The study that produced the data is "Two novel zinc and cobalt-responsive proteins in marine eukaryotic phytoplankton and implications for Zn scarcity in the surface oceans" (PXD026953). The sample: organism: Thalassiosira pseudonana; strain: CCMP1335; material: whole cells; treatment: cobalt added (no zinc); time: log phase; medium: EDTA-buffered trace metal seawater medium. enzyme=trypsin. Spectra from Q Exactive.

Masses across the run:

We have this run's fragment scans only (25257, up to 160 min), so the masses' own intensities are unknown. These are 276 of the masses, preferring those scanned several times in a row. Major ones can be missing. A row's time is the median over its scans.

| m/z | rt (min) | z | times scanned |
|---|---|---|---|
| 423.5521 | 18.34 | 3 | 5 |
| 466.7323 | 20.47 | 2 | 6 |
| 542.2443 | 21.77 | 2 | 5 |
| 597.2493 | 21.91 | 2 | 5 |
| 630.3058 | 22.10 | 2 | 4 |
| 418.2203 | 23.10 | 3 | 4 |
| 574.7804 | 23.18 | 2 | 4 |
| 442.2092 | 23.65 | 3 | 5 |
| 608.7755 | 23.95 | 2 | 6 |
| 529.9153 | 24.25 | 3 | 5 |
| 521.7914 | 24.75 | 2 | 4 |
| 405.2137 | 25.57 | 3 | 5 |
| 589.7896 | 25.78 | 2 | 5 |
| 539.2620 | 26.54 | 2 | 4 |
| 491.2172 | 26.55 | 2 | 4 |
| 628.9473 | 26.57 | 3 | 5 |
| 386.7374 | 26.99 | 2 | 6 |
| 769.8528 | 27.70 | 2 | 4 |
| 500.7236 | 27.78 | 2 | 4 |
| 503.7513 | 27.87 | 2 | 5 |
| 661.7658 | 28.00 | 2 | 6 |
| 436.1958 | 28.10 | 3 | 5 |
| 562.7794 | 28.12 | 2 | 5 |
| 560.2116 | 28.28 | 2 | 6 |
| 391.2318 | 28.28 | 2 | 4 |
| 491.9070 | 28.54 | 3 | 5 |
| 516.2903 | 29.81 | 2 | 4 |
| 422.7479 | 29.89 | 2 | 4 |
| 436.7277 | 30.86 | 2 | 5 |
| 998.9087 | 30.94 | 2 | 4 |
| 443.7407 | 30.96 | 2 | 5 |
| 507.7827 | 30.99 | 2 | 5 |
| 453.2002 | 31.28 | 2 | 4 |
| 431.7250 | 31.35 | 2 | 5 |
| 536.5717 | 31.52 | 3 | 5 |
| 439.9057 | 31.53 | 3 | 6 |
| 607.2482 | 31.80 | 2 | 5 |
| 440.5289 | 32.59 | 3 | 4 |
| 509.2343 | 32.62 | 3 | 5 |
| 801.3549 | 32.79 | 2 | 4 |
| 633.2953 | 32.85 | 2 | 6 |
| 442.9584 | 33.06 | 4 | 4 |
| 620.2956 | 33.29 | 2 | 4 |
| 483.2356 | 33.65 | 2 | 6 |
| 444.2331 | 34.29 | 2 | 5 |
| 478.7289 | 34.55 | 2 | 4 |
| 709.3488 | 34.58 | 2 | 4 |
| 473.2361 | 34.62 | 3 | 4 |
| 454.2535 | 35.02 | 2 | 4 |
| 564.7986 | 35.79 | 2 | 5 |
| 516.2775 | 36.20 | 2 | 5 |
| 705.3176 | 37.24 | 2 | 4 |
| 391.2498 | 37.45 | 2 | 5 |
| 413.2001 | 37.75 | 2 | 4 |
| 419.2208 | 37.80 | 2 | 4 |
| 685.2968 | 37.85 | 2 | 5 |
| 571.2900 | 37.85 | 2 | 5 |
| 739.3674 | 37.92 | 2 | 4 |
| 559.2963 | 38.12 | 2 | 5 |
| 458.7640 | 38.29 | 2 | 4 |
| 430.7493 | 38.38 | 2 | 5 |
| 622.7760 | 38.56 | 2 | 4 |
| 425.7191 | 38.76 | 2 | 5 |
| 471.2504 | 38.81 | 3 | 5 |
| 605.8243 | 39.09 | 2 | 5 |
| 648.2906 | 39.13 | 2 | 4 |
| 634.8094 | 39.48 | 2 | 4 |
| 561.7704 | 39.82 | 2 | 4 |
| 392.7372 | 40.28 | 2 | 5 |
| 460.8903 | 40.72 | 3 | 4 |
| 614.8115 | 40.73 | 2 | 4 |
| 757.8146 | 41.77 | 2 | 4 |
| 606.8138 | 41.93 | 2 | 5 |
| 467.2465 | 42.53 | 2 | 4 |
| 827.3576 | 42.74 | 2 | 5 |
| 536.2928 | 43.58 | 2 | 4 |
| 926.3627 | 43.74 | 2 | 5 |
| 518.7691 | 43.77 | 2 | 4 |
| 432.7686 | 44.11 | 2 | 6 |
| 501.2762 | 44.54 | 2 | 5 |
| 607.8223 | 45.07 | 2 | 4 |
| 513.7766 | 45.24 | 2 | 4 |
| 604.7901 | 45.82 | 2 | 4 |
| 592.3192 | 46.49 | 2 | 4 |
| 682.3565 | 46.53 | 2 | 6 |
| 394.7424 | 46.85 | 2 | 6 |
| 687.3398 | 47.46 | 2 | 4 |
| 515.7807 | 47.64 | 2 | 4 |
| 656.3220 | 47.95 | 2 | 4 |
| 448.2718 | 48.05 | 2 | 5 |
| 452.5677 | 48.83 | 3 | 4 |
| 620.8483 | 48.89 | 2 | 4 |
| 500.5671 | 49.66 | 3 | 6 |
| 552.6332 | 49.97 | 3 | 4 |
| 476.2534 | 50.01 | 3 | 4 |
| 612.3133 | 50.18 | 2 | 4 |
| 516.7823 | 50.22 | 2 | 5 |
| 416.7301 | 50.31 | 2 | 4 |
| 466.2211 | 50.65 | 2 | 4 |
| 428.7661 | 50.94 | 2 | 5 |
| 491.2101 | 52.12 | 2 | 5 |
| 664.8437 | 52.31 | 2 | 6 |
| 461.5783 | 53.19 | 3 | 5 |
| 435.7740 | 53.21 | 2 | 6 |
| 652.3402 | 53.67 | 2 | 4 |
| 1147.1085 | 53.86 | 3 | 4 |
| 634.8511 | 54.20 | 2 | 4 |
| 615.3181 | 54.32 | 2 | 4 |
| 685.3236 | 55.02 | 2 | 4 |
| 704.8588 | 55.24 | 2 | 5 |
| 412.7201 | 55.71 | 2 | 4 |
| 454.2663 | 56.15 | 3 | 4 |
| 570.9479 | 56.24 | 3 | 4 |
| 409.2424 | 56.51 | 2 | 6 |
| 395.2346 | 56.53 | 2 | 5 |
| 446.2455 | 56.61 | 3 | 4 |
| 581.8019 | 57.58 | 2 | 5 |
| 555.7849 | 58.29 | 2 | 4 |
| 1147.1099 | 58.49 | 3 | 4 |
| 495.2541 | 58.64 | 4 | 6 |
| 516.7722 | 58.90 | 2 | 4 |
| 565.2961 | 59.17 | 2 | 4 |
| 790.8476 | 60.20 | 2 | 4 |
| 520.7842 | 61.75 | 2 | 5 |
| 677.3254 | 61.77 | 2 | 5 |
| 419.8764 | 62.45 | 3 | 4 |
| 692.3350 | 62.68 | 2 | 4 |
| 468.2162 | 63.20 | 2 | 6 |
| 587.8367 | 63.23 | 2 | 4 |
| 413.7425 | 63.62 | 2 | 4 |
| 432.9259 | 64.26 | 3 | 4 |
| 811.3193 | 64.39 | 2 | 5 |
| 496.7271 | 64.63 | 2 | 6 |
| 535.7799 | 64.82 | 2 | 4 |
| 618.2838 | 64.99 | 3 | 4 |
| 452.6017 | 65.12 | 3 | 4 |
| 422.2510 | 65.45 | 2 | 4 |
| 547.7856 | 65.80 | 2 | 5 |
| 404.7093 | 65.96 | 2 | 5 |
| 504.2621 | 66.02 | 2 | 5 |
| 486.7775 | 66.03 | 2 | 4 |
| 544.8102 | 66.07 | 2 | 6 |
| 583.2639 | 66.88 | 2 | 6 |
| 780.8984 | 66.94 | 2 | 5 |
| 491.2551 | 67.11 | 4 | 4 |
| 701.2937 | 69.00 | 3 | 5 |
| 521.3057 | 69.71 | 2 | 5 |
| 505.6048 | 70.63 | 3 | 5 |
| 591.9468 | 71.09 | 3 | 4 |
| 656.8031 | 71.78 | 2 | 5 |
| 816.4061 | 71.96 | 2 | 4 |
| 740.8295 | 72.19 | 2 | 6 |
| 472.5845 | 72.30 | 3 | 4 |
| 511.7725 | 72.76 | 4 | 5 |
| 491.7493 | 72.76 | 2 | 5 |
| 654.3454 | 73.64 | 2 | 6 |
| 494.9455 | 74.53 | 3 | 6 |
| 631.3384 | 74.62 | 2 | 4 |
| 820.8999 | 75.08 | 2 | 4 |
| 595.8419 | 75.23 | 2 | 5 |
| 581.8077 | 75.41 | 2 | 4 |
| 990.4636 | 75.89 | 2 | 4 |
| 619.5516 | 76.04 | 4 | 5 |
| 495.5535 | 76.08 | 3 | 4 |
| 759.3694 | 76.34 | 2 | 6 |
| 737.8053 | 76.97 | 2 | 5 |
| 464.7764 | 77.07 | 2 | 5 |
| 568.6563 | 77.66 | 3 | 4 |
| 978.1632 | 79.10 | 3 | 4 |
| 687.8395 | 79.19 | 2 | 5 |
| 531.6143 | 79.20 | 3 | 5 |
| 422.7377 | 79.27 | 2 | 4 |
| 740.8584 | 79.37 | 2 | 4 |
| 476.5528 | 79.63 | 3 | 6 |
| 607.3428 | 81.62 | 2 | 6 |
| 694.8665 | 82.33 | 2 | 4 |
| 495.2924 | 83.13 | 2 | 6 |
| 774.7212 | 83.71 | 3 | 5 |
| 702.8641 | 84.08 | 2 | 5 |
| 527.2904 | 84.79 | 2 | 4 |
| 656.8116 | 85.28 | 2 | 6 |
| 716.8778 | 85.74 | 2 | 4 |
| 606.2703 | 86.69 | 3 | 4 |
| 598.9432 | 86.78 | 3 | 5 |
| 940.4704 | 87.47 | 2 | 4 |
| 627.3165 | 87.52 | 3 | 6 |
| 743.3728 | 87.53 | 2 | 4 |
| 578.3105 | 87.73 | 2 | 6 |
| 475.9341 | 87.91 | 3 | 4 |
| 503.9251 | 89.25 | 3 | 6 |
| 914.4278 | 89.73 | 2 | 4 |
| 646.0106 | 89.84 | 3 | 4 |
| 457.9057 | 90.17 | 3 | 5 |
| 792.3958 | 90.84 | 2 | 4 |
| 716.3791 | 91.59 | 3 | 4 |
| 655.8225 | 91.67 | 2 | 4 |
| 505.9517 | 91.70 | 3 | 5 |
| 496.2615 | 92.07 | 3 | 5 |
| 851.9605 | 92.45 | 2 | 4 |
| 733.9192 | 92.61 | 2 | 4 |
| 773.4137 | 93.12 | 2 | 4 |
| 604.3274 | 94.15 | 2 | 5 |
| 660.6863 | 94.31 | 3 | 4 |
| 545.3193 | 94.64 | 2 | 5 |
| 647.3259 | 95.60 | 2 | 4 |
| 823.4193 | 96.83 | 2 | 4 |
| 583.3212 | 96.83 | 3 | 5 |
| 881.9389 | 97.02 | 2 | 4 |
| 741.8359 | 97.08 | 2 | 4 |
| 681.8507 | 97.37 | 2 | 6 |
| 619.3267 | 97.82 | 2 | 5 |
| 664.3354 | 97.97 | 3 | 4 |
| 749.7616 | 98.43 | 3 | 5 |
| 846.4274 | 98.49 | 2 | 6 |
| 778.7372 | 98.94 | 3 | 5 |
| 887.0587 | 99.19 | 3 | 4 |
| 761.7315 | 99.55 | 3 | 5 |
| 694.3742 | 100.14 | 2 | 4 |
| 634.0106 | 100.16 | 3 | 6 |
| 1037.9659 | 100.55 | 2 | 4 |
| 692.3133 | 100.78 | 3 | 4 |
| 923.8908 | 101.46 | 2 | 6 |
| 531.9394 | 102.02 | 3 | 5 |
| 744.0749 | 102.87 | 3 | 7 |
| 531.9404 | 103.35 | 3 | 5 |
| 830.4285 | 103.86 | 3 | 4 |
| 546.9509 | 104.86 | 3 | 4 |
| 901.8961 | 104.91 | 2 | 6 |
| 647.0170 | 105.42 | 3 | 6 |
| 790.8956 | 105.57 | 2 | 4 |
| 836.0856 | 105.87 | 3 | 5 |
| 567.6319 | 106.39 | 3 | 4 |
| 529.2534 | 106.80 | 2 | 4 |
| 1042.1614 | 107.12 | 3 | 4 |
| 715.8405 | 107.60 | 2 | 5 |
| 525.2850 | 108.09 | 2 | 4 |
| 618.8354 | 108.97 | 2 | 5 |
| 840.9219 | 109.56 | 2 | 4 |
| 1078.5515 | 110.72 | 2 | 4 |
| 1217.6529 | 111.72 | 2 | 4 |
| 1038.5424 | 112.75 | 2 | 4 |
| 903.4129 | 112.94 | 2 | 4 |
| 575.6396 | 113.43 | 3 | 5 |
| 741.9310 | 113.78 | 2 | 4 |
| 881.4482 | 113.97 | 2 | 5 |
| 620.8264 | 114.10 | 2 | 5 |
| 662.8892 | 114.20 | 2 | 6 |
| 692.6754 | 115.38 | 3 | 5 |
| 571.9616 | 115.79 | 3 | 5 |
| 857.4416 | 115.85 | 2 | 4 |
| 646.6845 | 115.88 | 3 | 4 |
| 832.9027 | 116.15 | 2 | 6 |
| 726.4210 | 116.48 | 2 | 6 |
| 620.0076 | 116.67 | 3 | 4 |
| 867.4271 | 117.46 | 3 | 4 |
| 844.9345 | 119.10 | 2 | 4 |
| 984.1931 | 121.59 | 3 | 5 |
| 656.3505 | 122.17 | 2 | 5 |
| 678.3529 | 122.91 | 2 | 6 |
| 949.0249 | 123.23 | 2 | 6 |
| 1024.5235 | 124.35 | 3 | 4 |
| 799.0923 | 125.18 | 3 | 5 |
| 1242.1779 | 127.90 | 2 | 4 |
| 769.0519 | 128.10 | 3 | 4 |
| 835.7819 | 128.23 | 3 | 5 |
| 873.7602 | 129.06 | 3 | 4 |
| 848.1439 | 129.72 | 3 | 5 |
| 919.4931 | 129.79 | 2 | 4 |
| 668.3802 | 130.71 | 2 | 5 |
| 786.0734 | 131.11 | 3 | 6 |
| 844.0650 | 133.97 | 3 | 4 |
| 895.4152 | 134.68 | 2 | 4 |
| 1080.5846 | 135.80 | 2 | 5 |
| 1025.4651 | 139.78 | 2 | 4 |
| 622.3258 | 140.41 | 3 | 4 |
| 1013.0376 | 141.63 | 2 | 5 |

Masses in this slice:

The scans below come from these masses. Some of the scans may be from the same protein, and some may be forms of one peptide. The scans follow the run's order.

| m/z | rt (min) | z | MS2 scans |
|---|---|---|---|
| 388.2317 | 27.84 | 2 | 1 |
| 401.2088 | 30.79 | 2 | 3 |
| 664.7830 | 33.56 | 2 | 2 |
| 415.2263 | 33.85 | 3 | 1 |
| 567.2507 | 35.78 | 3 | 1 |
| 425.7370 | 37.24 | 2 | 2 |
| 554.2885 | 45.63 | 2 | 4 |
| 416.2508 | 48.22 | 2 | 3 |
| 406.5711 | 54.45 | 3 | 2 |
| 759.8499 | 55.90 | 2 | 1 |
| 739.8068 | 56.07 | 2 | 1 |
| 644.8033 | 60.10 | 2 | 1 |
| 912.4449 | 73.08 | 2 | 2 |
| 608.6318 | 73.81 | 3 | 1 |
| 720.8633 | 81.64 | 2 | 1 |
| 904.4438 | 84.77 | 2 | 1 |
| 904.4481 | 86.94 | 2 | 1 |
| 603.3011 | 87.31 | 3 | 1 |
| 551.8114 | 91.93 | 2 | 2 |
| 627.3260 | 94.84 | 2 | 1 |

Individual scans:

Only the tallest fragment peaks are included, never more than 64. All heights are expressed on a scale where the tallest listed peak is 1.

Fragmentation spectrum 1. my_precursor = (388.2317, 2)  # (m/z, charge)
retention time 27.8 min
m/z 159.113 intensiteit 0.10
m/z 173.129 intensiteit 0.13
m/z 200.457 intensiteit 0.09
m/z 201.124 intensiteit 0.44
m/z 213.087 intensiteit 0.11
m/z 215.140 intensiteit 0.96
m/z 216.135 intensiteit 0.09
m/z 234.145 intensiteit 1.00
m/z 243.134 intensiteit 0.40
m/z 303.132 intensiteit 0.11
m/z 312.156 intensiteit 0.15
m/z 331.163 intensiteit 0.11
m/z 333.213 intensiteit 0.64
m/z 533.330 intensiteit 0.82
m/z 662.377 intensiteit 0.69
Ion assignments:
y2	234.145
a2	215.140
y5	533.330
y6	662.377
y3	333.213
internal TV	201.124
b2	243.134
internal TV-CO	173.129
y2-H2O	216.135
Plausible peptides: {"IETVVSK": "likely, 70%"}
From: Uncharacterized protein (THAPS_14106, B5YN56, Thalassiosira pseudonana), if the peptide is right

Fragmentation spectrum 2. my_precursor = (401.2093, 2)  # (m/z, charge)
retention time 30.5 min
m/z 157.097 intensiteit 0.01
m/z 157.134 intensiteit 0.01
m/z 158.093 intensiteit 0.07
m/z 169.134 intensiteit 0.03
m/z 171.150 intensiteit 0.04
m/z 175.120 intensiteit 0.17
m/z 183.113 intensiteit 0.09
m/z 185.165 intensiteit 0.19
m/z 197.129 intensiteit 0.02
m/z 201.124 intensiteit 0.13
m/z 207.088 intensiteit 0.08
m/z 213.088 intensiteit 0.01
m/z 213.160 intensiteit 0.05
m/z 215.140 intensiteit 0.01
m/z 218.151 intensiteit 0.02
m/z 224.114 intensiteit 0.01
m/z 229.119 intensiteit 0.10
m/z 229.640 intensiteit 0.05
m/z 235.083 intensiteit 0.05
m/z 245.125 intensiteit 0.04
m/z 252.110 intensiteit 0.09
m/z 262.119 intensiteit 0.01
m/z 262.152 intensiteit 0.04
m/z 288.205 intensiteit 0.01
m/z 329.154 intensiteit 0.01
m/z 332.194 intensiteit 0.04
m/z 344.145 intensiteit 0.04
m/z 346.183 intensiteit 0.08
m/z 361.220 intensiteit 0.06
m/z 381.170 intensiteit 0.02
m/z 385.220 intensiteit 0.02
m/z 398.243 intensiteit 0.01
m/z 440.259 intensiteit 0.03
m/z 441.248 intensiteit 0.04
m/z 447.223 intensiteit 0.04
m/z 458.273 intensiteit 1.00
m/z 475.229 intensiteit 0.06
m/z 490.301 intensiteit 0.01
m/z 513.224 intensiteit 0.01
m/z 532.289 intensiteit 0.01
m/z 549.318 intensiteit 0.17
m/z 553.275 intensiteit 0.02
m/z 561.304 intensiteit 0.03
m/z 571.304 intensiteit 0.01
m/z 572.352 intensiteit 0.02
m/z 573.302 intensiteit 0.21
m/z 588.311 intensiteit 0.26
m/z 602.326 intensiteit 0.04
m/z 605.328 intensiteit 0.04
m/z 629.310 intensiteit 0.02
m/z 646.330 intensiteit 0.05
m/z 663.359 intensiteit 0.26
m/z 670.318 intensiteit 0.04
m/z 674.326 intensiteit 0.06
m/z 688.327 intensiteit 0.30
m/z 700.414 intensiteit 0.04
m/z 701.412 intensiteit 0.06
Ion assignments:
y4	458.273
y6	688.327
y5	573.302
y1	175.120
a2	201.124
b2	229.119
y1-NH3	158.093
y3	361.220
y4++	229.640
y4-NH3	441.248
b3	344.145
y6-H2O	670.318
y2-NH3	245.125
y2	262.152
y4-H2O	440.259
internal PV-CO	169.134
internal PV	197.129
internal DP	213.088
Plausible peptides: {"IDDPVSR": "near certain, 99%"}
From: Uncharacterized protein (THAPS_14106, B5YN56, Thalassiosira pseudonana)

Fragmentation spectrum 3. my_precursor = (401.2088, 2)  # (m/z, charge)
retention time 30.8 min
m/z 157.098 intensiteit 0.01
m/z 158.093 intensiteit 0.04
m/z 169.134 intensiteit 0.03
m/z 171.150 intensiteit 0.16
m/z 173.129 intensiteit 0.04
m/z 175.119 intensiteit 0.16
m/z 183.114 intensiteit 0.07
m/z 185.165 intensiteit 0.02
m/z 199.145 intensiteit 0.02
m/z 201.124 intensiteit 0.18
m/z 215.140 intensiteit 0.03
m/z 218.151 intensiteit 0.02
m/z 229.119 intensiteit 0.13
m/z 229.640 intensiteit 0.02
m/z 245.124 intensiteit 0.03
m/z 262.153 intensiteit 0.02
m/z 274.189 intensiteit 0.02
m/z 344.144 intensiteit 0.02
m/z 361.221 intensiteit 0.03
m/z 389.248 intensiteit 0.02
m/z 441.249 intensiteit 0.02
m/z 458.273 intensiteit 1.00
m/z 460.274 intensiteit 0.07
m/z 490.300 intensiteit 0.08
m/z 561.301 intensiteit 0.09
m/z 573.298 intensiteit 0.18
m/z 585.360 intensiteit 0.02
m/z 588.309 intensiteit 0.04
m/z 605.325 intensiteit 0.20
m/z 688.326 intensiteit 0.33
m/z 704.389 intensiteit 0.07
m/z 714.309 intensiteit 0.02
Same precursor as scan 2 and at about the same time. Recurring here: scan 2's b3, y1, y2, y3, y4, y4++, y5 and y6.
Ion assignments:
y4	458.273
y6	688.326
a2	201.124
y5	573.298
y1	175.119
b2	229.119
y1-NH3	158.093
y3	361.221
y2-NH3	245.124
y4-NH3	441.249
y2	262.153
b3	344.144
y4++	229.640
Plausible peptides: {"IDDPVSR": "near certain, 99%"}
From: Uncharacterized protein (THAPS_14106, B5YN56, Thalassiosira pseudonana)

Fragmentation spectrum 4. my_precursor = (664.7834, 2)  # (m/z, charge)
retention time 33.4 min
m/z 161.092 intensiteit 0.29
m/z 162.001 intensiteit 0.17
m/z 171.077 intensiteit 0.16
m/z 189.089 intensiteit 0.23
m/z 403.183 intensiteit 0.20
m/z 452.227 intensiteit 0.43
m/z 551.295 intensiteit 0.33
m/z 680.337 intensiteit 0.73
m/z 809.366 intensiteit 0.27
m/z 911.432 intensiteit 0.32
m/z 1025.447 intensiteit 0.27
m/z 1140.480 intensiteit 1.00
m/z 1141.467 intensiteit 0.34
Ion assignments:
y10	1140.480
y6	680.337
y4	452.227
y5	551.295
a2	161.092
y9	1025.447
b2	189.089
b2-H2O	171.077
Plausible peptides: {"TSDDTEEVGGYR": "near certain, 99%"}
From: Uncharacterized protein (THAPSDRAFT_21092, B8BT82, Thalassiosira pseudonana)

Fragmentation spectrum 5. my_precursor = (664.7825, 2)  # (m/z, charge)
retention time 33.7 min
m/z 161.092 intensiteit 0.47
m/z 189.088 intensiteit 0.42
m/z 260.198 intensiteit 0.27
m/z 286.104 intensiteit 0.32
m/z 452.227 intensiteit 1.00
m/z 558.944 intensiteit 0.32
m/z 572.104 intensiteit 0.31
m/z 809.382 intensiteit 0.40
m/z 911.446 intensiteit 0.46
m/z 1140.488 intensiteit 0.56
Same precursor as scan 4 and at about the same time. Shared peaks include that scan's b2, y4 and y10.
Ion assignments:
y4	452.227
y10	1140.488
a2	161.092
b2	189.088
y7	809.382
b3-H2O	286.104
Plausible peptides: {"TSDDTEEVGGYR": "very likely, 90%"}
From: Uncharacterized protein (THAPSDRAFT_21092, B8BT82, Thalassiosira pseudonana)

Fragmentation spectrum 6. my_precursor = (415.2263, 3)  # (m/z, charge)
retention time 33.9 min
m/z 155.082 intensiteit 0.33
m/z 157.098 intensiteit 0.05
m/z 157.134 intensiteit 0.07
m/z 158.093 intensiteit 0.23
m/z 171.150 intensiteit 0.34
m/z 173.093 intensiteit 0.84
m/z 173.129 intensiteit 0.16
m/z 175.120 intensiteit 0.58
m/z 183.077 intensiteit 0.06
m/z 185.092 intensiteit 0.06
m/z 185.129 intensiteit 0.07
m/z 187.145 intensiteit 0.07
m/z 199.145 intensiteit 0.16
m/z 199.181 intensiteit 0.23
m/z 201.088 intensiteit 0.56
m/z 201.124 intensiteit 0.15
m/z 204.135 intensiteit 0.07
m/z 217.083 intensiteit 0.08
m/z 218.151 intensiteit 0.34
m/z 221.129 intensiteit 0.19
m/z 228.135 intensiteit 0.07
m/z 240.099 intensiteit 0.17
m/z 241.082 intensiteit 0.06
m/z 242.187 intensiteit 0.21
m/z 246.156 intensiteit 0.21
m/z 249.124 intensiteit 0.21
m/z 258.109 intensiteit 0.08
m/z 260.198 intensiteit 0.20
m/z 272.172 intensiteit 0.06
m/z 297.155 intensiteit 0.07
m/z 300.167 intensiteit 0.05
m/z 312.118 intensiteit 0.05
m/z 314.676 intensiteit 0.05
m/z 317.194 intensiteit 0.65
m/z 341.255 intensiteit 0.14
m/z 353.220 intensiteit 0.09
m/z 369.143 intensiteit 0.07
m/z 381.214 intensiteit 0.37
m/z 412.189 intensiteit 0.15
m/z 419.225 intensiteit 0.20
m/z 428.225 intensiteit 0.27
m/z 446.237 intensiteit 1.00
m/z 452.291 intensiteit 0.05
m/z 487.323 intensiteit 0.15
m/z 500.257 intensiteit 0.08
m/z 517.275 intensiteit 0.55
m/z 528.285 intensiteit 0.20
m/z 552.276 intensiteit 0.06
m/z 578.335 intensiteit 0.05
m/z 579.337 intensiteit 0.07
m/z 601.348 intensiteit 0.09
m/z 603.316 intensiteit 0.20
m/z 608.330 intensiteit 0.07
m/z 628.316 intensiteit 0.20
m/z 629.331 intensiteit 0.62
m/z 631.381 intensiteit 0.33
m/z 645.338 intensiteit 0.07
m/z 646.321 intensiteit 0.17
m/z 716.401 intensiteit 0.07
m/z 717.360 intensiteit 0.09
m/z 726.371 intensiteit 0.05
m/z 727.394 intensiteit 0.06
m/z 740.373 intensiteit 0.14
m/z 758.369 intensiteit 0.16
Ion assignments:
y4	446.237
y3	317.194
y1	175.120
y5	517.275
y4-H2O	428.225
y1-NH3	158.093
b2	242.187
y2	246.156
y6	646.321
b3	341.255
b6	727.394
y3-NH3	300.167
b4-H2O	452.291
Plausible peptides: {"LKVEQEAEAAR": "near certain, 99%"}
From: Beta'-coat protein (COP3, B8C0Z9, Thalassiosira pseudonana)

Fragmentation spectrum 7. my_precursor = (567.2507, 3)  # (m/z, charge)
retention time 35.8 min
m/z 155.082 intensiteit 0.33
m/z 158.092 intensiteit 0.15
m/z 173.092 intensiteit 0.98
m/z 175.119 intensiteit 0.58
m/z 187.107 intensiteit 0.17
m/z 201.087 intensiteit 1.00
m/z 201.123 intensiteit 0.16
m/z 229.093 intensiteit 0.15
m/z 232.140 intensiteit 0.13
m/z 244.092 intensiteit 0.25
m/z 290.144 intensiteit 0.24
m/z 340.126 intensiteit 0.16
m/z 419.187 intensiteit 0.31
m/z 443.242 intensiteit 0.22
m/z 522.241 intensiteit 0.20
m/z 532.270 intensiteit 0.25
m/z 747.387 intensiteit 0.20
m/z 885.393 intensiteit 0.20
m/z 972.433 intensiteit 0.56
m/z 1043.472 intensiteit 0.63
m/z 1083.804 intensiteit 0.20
Ion assignments:
b2	201.087
a2	173.092
y9	1043.472
y1	175.119
y8	972.433
y3	419.187
y4	532.270
internal EN	244.092
y2	290.144
y9++	522.241
y7	885.393
internal NN	229.093
y1-NH3	158.092
Plausible peptides: {"AEENNVASDTHIEDR": "very likely, 90%"}
From: Uncharacterized protein (THAPSDRAFT_21092, B8BT82, Thalassiosira pseudonana)

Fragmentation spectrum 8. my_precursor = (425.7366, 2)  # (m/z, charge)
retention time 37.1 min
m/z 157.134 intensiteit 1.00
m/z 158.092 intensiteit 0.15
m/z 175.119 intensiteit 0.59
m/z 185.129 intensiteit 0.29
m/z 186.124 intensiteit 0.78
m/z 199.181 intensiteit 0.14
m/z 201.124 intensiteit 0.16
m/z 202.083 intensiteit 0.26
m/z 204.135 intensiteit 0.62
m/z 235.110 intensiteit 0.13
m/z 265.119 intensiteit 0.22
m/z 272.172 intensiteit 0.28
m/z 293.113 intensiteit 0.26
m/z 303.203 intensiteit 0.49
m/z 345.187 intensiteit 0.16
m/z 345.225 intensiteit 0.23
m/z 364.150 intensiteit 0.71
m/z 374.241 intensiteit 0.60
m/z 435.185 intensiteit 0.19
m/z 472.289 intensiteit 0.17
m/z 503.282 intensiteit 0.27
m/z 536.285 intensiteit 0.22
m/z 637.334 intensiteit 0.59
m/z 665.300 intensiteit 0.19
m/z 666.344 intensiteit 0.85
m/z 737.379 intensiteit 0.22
Ion assignments:
a2	157.134
y6	666.344
y2-H2O	186.124
internal AYE	364.150
y2	204.135
y4	374.241
y3	303.203
b2	185.129
y5	503.282
internal YE	293.113
internal YE-CO	265.119
y7	737.379
internal AYEA	435.185
internal AY	235.110
Plausible peptides: {"LAYEAVGK": "near certain, 99%"}
From: Uncharacterized protein (THAPSDRAFT_9795, B8CCB3, Thalassiosira pseudonana)

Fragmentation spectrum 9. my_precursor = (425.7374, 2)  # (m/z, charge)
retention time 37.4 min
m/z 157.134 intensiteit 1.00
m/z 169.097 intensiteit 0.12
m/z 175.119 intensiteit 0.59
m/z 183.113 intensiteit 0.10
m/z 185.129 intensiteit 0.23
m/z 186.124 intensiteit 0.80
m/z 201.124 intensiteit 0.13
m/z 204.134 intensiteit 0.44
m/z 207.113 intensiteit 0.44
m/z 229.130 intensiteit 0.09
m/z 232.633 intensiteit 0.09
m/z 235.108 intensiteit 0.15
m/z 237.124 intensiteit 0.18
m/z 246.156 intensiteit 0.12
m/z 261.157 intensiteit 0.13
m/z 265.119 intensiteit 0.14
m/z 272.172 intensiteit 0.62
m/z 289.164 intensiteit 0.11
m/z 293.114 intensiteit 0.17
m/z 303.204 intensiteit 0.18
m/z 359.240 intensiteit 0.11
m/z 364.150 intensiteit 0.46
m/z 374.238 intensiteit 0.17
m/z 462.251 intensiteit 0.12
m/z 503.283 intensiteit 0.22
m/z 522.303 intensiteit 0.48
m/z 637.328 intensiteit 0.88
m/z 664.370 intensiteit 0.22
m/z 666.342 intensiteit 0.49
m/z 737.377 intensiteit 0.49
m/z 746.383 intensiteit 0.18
The same precursor as scan 8 and at about the same time. Recurring here: scan 8's b2, y2, y3, y4, y5, y6 and y7.
Ion assignments:
a2	157.134
y2-H2O	186.124
y6	666.342
y7	737.377
internal AYE	364.150
y2	204.134
b2	185.129
y5	503.283
y3	303.204
y4	374.238
Plausible peptides: {"LAYEAVGK": "near certain, 99%"}
From: Uncharacterized protein (THAPSDRAFT_9795, B8CCB3, Thalassiosira pseudonana)

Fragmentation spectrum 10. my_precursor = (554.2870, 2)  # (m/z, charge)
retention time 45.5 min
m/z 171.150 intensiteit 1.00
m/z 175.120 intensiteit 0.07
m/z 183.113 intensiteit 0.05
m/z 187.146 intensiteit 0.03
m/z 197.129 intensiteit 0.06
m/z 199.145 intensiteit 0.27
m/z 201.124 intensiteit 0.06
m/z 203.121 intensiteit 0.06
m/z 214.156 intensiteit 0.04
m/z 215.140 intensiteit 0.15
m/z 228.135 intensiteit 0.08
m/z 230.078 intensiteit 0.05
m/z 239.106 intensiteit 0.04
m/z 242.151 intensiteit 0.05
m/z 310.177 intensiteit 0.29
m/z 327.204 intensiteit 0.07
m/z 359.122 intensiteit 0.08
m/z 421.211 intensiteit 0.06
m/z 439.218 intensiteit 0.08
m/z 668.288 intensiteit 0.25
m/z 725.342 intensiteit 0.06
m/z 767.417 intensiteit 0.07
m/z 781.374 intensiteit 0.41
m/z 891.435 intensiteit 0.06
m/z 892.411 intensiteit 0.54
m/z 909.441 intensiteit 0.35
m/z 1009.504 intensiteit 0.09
Ion assignments:
a2	171.150
y7-NH3	892.411
y6	781.374
y7	909.441
y2	310.177
b2	199.145
y5	668.288
y3	439.218
internal VQ	228.135
internal NDE	359.122
b3	327.204
y3-H2O	421.211
internal ND	230.078
internal QL	242.151
internal QL-CO	214.156
Plausible peptides: {"VVQLNDEYK": "near certain, 99%"}
From: Uncharacterized protein (THAPSDRAFT_9795, B8CCB3, Thalassiosira pseudonana)

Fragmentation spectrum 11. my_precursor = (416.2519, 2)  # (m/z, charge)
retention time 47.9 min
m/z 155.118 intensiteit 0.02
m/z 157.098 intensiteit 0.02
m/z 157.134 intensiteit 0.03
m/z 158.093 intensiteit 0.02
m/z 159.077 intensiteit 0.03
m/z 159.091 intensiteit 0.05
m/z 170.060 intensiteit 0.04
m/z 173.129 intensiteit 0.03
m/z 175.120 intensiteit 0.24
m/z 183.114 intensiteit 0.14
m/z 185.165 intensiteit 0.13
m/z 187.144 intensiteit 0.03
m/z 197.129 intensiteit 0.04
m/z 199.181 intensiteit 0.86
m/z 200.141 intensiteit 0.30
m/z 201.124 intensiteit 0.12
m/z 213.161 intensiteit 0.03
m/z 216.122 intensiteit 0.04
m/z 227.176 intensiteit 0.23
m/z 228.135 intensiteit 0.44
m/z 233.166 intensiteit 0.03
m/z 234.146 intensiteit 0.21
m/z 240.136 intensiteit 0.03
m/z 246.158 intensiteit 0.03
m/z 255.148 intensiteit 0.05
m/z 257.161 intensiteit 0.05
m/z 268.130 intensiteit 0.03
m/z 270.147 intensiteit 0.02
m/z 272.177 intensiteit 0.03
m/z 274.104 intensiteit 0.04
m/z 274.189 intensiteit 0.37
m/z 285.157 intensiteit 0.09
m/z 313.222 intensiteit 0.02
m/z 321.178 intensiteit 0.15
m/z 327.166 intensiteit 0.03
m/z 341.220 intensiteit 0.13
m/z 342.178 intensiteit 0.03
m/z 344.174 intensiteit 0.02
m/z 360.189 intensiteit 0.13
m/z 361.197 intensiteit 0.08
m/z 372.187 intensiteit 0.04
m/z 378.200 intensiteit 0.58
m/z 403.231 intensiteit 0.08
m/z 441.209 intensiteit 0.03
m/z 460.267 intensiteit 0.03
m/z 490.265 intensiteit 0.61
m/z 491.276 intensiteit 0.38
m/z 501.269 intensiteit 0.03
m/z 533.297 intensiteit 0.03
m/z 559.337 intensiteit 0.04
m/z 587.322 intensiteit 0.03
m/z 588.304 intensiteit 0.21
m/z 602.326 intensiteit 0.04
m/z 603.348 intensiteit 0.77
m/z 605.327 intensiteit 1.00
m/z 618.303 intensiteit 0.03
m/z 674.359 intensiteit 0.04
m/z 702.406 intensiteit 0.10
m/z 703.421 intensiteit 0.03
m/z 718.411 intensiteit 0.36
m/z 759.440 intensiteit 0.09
Ion assignments:
y6	605.327
a2	199.181
y4	378.200
y7	718.411
b2	227.176
y2	234.146
y6-NH3	588.304
y3	321.178
b3	341.220
y4-H2O	360.189
internal NIG	285.157
internal NIGS	372.187
y6-H2O	587.322
a3	313.222
Plausible peptides: {"LLNIGSSK": "near certain, 99%"}
From: Uncharacterized protein (THAPS_14106, B5YN56, Thalassiosira pseudonana)
Probable second peptide in the scan: AGVLSEVR (2+, m/z 415.74): y1 175.120, b3 228.135, y2 274.189, y3 403.231, y4 490.265, y5 603.348, y7 759.440

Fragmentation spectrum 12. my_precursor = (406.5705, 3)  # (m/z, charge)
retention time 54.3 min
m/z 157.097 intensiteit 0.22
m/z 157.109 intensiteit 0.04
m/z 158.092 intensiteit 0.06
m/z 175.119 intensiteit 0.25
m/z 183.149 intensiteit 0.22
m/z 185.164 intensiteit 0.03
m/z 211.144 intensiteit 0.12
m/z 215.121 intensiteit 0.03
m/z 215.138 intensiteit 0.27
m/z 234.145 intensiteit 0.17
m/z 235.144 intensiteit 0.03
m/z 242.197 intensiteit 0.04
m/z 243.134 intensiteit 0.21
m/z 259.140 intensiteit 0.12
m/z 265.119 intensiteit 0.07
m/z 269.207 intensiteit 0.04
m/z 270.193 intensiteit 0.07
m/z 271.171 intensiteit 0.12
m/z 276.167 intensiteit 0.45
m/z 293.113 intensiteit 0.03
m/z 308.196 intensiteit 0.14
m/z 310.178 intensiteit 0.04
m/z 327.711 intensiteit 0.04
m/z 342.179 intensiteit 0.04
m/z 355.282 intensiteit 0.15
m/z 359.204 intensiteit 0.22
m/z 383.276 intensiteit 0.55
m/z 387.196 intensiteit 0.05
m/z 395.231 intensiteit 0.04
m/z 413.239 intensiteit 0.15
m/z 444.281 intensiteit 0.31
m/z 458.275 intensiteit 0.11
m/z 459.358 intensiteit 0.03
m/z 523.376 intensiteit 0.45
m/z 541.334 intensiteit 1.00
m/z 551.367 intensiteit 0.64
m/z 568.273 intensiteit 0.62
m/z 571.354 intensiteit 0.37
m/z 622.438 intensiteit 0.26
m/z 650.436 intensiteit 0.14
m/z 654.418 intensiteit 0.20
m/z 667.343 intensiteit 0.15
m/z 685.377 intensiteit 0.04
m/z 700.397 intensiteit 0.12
Ion assignments: none
Plausible peptides: not identified

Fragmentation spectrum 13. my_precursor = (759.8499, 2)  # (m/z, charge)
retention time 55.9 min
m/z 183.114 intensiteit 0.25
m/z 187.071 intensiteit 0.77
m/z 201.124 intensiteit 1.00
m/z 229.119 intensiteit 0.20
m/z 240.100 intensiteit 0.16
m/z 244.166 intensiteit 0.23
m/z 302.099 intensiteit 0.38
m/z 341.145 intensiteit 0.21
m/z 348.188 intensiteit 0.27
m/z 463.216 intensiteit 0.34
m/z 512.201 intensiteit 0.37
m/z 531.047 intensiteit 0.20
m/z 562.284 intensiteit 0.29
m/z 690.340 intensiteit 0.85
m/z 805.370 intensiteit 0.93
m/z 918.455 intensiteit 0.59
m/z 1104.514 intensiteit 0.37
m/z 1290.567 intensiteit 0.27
Ion assignments:
a2	201.124
y9	805.370
y8	690.340
internal GE	187.071
y10	918.455
internal GED	302.099
y12	1104.514
b5-H2O	512.201
y5	463.216
y6	562.284
y4	348.188
b2	229.119
Plausible peptides: {"EVGEDALDGAVDGSGK": "near certain, 99%"}
From: Methyltransferase domain-containing protein (THAPSDRAFT_21584, B8BWR1, Thalassiosira pseudonana)

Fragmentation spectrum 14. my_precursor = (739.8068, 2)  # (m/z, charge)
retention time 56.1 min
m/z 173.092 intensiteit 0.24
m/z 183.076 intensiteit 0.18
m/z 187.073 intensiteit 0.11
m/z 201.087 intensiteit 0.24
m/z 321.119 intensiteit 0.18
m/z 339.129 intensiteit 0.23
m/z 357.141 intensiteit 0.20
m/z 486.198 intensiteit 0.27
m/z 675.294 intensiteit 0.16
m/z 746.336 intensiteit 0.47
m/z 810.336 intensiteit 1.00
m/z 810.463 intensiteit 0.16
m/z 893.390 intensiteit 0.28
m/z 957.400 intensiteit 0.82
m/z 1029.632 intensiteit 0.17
Ion assignments:
y7	810.336
y8	957.400
y7-CH4SO	746.336
b2	201.087
a2	173.092
b4-H2O	357.141
b2-H2O	183.076
y12++	675.294
Plausible peptides: {"EASSFFASDEM[+15.9949]NK": "very likely, 90%"}
From: Delta carbonic anhydrase (deltaCA, W8VYH0, Thalassiosira pseudonana)

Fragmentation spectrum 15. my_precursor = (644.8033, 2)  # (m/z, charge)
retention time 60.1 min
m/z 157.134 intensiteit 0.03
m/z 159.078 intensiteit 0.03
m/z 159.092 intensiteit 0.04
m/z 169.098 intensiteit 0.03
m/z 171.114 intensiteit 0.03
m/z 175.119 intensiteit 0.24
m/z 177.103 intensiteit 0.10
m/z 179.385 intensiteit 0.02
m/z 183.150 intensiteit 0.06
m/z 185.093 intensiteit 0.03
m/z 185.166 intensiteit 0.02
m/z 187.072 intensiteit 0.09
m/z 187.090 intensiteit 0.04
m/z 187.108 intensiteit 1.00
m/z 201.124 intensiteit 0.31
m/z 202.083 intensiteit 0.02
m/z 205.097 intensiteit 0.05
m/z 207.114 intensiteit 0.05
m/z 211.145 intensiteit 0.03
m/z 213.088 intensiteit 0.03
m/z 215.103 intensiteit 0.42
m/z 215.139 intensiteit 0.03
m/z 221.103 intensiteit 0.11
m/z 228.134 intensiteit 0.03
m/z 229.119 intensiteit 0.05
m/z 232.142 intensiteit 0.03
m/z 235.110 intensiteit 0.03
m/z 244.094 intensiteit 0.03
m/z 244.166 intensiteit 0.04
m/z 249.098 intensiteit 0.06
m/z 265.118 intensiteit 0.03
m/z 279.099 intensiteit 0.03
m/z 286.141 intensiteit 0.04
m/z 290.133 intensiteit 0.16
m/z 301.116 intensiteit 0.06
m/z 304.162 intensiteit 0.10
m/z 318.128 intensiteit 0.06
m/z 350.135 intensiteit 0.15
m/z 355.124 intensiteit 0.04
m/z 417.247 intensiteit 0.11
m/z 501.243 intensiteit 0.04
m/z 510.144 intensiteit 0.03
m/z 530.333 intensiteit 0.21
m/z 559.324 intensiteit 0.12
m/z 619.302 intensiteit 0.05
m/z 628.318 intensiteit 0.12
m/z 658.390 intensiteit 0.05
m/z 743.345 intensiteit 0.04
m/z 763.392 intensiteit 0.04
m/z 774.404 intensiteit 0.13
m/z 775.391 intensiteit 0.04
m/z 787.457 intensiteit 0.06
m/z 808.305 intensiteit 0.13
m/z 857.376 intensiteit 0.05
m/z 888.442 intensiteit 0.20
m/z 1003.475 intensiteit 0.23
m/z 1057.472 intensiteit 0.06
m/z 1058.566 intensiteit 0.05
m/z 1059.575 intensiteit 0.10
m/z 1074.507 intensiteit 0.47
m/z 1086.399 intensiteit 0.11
Ion assignments:
a2	187.108
y9	1074.507
b2	215.103
internal DL-CO	201.124
y1	175.119
y8	1003.475
y4	530.333
y7	888.442
y6	774.404
y3	417.247
y2	304.162
internal AD	187.072
internal ADN	301.116
y9-NH3	1057.472
internal DL	229.119
b3	286.141
internal VA	171.114
internal NE	244.094
internal AD-CO	159.078
Plausible peptides: {"DVADNEDLLER": "near certain, 99%"}
From: Uncharacterized protein (THAPSDRAFT_21092, B8BT82, Thalassiosira pseudonana)

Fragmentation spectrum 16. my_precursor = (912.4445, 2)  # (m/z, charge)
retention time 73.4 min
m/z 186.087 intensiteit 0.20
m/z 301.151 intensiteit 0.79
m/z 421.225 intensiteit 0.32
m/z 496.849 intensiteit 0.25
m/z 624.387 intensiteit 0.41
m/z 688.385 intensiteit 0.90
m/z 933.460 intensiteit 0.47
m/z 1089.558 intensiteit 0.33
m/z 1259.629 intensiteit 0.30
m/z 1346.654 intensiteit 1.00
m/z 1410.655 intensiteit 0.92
Ion assignments:
y13-CH4SO	1346.654
y13	1410.655
y6	688.385
b4	301.151
y8	933.460
y6-CH4SO	624.387
y10	1089.558
y3	421.225
y12-CH4SO	1259.629
Plausible peptides: {"SGVGISSM[+15.9949]GVMNPGLVM[+15.9949]R": "very likely, 90%"}
From: V-type proton ATPase proteolipid subunit (VAT4, B8BTR9, Thalassiosira pseudonana)

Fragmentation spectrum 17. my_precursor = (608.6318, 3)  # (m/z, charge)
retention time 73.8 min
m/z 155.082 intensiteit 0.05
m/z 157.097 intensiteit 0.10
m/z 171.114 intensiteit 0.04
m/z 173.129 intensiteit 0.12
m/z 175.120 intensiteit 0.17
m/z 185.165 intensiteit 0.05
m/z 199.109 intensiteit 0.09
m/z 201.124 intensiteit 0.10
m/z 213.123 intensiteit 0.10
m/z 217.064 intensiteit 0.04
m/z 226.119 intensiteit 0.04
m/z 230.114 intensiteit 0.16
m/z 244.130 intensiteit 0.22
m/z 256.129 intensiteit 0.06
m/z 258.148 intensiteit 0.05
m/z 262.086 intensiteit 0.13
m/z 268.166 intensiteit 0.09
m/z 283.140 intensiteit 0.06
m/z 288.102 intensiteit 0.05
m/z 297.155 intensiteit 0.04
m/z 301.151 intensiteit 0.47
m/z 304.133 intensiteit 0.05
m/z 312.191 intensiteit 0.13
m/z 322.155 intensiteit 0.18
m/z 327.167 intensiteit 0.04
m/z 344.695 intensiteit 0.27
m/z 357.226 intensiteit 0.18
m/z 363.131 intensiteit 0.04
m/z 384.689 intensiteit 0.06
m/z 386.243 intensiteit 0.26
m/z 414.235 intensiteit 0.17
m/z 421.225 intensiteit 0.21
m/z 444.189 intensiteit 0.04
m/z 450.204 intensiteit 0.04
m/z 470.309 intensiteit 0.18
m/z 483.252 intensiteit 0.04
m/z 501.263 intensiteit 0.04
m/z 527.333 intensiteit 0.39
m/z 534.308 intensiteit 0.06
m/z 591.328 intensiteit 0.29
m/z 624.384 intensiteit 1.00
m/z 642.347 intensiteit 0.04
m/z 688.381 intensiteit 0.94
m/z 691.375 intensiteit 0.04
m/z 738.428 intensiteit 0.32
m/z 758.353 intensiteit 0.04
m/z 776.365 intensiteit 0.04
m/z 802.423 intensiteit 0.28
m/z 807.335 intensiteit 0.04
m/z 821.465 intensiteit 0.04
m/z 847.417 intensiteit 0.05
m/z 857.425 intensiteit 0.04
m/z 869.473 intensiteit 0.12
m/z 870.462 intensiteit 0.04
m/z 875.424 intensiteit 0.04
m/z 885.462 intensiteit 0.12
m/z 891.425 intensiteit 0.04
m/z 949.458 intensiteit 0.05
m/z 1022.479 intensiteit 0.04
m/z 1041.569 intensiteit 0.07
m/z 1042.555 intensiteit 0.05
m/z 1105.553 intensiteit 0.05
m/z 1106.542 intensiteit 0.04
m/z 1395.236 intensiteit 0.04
Same neutral mass as scan 16, in a different charge state and at about the same time. A modification may sit on another residue here, which would move the fragments between the two sites. The peaks in common include scan 16's b4, y3 and y6.
Ion assignments:
y6-CH4SO	624.384
y6	688.381
b4	301.151
y5-CH4SO	527.333
y7-CH4SO	738.428
y5	591.328
y7	802.423
y6++	344.695
a5	386.243
b3	244.130
y3	421.225
y3-CH4SO	357.226
y4-CH4SO	470.309
y2	322.155
y1	175.120
b5	414.235
internal M[+15.9949]N	262.086
internal IS-CO	173.129
y8-CH4SO	885.462
internal GV	157.097
internal IS	201.124
internal PGL	268.166
b4-H2O	283.140
y4	534.308
internal GIS	258.148
y10	1105.553
y8	949.458
internal GVM[+15.9949]	304.133
internal PG	155.082
internal SSMG	363.131
internal GI	171.114
b6	501.263
b10	875.424
b6-H2O	483.252
b3-H2O	226.119
b10-H2O	857.425
b11	1022.479
b9	776.365
b9-H2O	758.353
Plausible peptides: {"SGVGISSMGVM[+15.9949]NPGLVM[+15.9949]R": "near certain, 99%"}
From: V-type proton ATPase proteolipid subunit (VAT4, B8BTR9, Thalassiosira pseudonana)

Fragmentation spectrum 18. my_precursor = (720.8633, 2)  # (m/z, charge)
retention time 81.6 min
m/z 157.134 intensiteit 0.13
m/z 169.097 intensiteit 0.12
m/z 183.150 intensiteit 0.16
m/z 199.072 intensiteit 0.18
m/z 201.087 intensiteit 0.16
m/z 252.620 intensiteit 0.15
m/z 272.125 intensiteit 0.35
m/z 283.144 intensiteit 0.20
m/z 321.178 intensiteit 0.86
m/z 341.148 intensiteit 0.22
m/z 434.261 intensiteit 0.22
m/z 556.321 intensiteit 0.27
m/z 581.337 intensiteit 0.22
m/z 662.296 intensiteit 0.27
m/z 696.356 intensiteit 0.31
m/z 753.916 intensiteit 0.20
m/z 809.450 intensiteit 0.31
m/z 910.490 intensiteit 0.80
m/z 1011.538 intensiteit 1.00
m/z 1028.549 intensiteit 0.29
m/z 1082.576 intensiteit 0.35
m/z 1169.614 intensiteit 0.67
Ion assignments:
y9	1011.538
y3	321.178
y8	910.490
y11	1169.614
b3	272.125
y10	1082.576
y7	809.450
y6	696.356
y4	434.261
y5	581.337
b4-H2O	341.148
internal AE	201.087
Plausible peptides: {"AAESATTLDFLSSK": "near certain, 99%"}
From: Delta carbonic anhydrase (deltaCA, W8VYH0, Thalassiosira pseudonana)

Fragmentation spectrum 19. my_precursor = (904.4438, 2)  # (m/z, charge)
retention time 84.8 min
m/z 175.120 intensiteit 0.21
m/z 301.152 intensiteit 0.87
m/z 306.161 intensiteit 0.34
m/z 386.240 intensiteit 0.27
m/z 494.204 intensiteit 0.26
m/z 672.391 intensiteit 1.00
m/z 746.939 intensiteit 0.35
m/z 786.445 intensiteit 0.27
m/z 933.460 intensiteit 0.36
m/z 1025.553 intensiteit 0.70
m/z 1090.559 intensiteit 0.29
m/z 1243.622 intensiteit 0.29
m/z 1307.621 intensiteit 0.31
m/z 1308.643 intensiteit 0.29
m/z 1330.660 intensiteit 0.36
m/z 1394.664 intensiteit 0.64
Relative to scan 17, the neutral mass is about 16.00 Da lighter. Shared peaks include scan 17's b4 and y1. Moved by the same mass: scan 17's y2 to 306.161, y6 to 672.391, y8 to 933.460.
Ion assignments:
y6	672.391
b4	301.152
y13	1394.664
y13-CH4SO	1330.660
y8	933.460
y2	306.161
y12	1307.621
y1	175.120
Plausible peptides: {"SGVGISSMGVM[+15.9949]NPGLVMR": "very likely, 85%", "SGVGISSM[+15.9949]GVMNPGLVMR": "long shot, 5%"}
These differ only in where the modification sits.
From: V-type proton ATPase proteolipid subunit (VAT4, B8BTR9, Thalassiosira pseudonana)

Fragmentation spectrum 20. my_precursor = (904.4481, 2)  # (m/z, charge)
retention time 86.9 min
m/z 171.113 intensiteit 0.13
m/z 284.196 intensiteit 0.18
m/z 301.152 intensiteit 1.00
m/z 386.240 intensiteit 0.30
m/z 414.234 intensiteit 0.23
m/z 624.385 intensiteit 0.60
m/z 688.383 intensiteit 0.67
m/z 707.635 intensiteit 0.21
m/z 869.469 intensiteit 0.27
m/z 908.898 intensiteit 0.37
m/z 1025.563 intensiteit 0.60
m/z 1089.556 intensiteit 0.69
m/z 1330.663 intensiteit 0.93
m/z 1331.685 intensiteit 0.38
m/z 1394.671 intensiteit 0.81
Compared with scan 17, this peptide measures about 15.99 Da lighter. Shared peaks include scan 17's b4, b5 and y6. Moved by the same mass: that scan's y10 to 1089.556.
Ion assignments:
b4	301.152
y13-CH4SO	1330.663
y13	1394.671
y10	1089.556
y6	688.383
y6-CH4SO	624.385
y10-CH4SO	1025.563
a5	386.240
y8-CH4SO	869.469
b5	414.234
internal GI	171.113
Plausible peptides: {"SGVGISSMGVMNPGLVM[+15.9949]R": "toss-up, 60%"}
From: V-type proton ATPase proteolipid subunit (VAT4, B8BTR9, Thalassiosira pseudonana), if the peptide is right

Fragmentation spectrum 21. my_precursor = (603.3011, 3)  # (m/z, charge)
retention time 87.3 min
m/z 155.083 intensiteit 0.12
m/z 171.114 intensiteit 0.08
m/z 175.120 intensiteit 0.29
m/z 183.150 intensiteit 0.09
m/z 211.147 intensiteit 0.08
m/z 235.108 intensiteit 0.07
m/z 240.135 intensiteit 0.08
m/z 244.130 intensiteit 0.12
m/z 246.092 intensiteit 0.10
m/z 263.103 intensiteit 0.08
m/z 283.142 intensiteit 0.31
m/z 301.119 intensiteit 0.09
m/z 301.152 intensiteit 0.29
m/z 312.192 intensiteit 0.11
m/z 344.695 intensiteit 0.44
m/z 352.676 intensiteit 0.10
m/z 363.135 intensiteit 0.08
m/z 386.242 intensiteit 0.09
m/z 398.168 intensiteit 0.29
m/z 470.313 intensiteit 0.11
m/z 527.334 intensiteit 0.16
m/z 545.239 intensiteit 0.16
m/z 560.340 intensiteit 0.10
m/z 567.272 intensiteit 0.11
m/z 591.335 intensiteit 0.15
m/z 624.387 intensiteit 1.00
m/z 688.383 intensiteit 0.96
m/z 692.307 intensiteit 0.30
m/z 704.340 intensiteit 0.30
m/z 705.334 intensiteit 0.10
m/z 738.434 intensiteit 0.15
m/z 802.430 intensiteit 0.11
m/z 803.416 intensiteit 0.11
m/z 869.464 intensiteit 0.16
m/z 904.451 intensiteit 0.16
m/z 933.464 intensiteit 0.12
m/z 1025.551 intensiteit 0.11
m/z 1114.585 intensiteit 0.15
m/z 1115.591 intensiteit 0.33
Same neutral mass as scan 19, in a different charge state, but 3 min later. A modification may sit on another residue here, which would move the fragments between the two sites. Recurring here: scan 19's b4, y1 and y8.
Ion assignments:
y6-CH4SO	624.387
y6	688.383
y6++	344.695
b4-H2O	283.142
y1	175.120
b4	301.152
y8-CH4SO	869.464
y5-CH4SO	527.334
precursor++	904.451
y5	591.335
b3	244.130
y8	933.464
y4-CH4SO	470.313
y7	802.430
internal SSMG	363.135
Plausible peptides: {"SGVGISSMGVMNPGLVM[+15.9949]R": "very likely, 90%"}
From: V-type proton ATPase proteolipid subunit (VAT4, B8BTR9, Thalassiosira pseudonana)

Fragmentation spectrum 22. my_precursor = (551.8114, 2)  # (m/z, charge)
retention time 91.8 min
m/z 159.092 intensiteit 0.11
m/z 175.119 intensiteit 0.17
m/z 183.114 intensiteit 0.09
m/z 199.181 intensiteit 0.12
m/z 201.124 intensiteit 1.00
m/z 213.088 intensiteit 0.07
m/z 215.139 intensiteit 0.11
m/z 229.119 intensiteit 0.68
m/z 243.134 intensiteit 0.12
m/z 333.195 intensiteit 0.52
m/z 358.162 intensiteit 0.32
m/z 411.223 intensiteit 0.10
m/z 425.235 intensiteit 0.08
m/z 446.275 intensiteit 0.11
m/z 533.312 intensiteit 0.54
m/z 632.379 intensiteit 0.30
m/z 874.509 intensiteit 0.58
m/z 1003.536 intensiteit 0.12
Ion assignments:
a2	201.124
b2	229.119
y7	874.509
y4	533.312
y2	333.195
b3	358.162
y5	632.379
y8	1003.536
internal EI	243.134
immonium W	159.092
y3	446.275
internal EI-CO	215.139
Plausible peptides: {"VEEIVSLWK": "near certain, 99%"}
From: Beta'-coat protein (COP3, B8C0Z9, Thalassiosira pseudonana)

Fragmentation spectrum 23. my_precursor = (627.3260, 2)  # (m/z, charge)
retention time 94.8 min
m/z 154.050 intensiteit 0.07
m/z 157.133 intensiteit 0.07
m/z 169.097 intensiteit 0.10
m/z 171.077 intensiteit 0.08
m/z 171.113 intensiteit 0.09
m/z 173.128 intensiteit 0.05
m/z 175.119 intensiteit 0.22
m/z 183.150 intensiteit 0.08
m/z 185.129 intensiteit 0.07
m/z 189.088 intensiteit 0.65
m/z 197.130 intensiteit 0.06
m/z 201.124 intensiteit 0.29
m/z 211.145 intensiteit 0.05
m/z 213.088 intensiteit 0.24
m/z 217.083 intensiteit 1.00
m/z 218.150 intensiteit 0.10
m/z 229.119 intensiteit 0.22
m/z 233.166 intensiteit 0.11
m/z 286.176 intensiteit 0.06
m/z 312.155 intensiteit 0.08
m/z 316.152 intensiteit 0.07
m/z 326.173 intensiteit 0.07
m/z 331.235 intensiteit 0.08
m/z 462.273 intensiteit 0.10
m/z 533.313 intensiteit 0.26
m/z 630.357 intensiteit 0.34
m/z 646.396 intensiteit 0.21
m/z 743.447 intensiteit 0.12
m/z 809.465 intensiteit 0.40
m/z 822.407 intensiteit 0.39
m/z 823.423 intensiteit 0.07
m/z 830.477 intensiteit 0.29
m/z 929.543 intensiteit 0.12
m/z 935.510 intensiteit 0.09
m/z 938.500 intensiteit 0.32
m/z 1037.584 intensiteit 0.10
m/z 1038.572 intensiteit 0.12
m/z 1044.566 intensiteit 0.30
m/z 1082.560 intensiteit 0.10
Ion assignments:
b2	217.083
a2	189.088
y7	809.465
y8	938.500
y2-NH3	201.124
y5	533.313
internal EV	229.119
y6	646.396
y4	462.273
y9	1037.584
y2	218.150
y3	331.235
internal LA-CO	157.133
b3	316.152
internal LA	185.129
Plausible peptides: {"SEVEYLAMLAK": "near certain, 99%"}
From: Ribosomal protein eL8/eL30/eS12/Gadd45 domain-containing protein (THAPSDRAFT_29217, B8C7B0, Thalassiosira pseudonana)

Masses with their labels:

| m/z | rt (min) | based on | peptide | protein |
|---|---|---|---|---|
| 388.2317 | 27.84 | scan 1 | IETVVSK (uncertain) | Uncharacterized protein (B5YN56), if the peptide is right |
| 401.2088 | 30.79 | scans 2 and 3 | IDDPVSR | Uncharacterized protein (B5YN56) |
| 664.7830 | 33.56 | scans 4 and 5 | TSDDTEEVGGYR | Uncharacterized protein (B8BT82) |
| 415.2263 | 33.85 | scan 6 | LKVEQEAEAAR | COP3 |
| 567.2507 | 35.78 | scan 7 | AEENNVASDTHIEDR | Uncharacterized protein (B8BT82) |
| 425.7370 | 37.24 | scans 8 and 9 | LAYEAVGK | Uncharacterized protein (B8CCB3) |
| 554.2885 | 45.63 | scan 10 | VVQLNDEYK | Uncharacterized protein (B8CCB3) |
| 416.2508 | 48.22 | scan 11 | LLNIGSSK | Uncharacterized protein (B5YN56) |
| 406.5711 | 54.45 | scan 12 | not assigned | - |
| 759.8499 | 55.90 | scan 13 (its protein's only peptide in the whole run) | EVGEDALDGAVDGSGK | Methyltransferase domain-containing protein (B8BWR1) (rests on one peptide) |
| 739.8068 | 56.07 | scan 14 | EASSFFASDEM[+15.9949]NK | deltaCA |
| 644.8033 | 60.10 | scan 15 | DVADNEDLLER | Uncharacterized protein (B8BT82) |
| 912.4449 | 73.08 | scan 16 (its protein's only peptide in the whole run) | SGVGISSM[+15.9949]GVMNPGLVM[+15.9949]R | VAT4 (rests on one peptide) |
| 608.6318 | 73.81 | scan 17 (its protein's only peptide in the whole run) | SGVGISSMGVM[+15.9949]NPGLVM[+15.9949]R | VAT4 (rests on one peptide) |
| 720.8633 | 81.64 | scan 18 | AAESATTLDFLSSK | deltaCA |
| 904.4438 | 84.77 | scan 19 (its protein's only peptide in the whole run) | SGVGISSMGVM[+15.9949]NPGLVMR (site uncertain) | VAT4 (rests on one peptide) |
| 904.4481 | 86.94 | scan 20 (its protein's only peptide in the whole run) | SGVGISSMGVMNPGLVM[+15.9949]R (uncertain) | VAT4, if the peptide is right (rests on one peptide) |
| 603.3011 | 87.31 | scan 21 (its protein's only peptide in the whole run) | SGVGISSMGVMNPGLVM[+15.9949]R | VAT4 (rests on one peptide) |
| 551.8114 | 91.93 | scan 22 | VEEIVSLWK | COP3 |
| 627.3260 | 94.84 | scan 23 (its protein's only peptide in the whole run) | SEVEYLAMLAK | Ribosomal protein eL8/eL30/eS12/Gadd45 domain-containing protein (B8C7B0) (rests on one peptide) |

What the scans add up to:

- Scans 2, 3 and 11: 2 peptides of Uncharacterized protein (THAPS_14106, B5YN56, Thalassiosira pseudonana). These scans cover residues 292-299 and 353-359 of its 413 residues. Scan 1 may belong here too.
- Scans 4, 5, 7 and 15: 3 peptides of Uncharacterized protein (THAPSDRAFT_21092, B8BT82, Thalassiosira pseudonana). These scans cover residues 200-210, 551-562 and 884-898 of its 939 residues.
- Scans 6 and 22: 2 peptides of Beta'-coat protein (COP3, B8C0Z9, Thalassiosira pseudonana). These scans cover residues 824-832 and 1008-1018 of its 1047 residues.
- Scans 8, 9 and 10: 2 peptides of Uncharacterized protein (THAPSDRAFT_9795, B8CCB3, Thalassiosira pseudonana). These scans cover residues 180-187 and 433-441 of its 462 residues.
- Scans 14 and 18: 2 peptides of Delta carbonic anhydrase (deltaCA, W8VYH0, Thalassiosira pseudonana). These scans cover residues 50-76 of its 369 residues.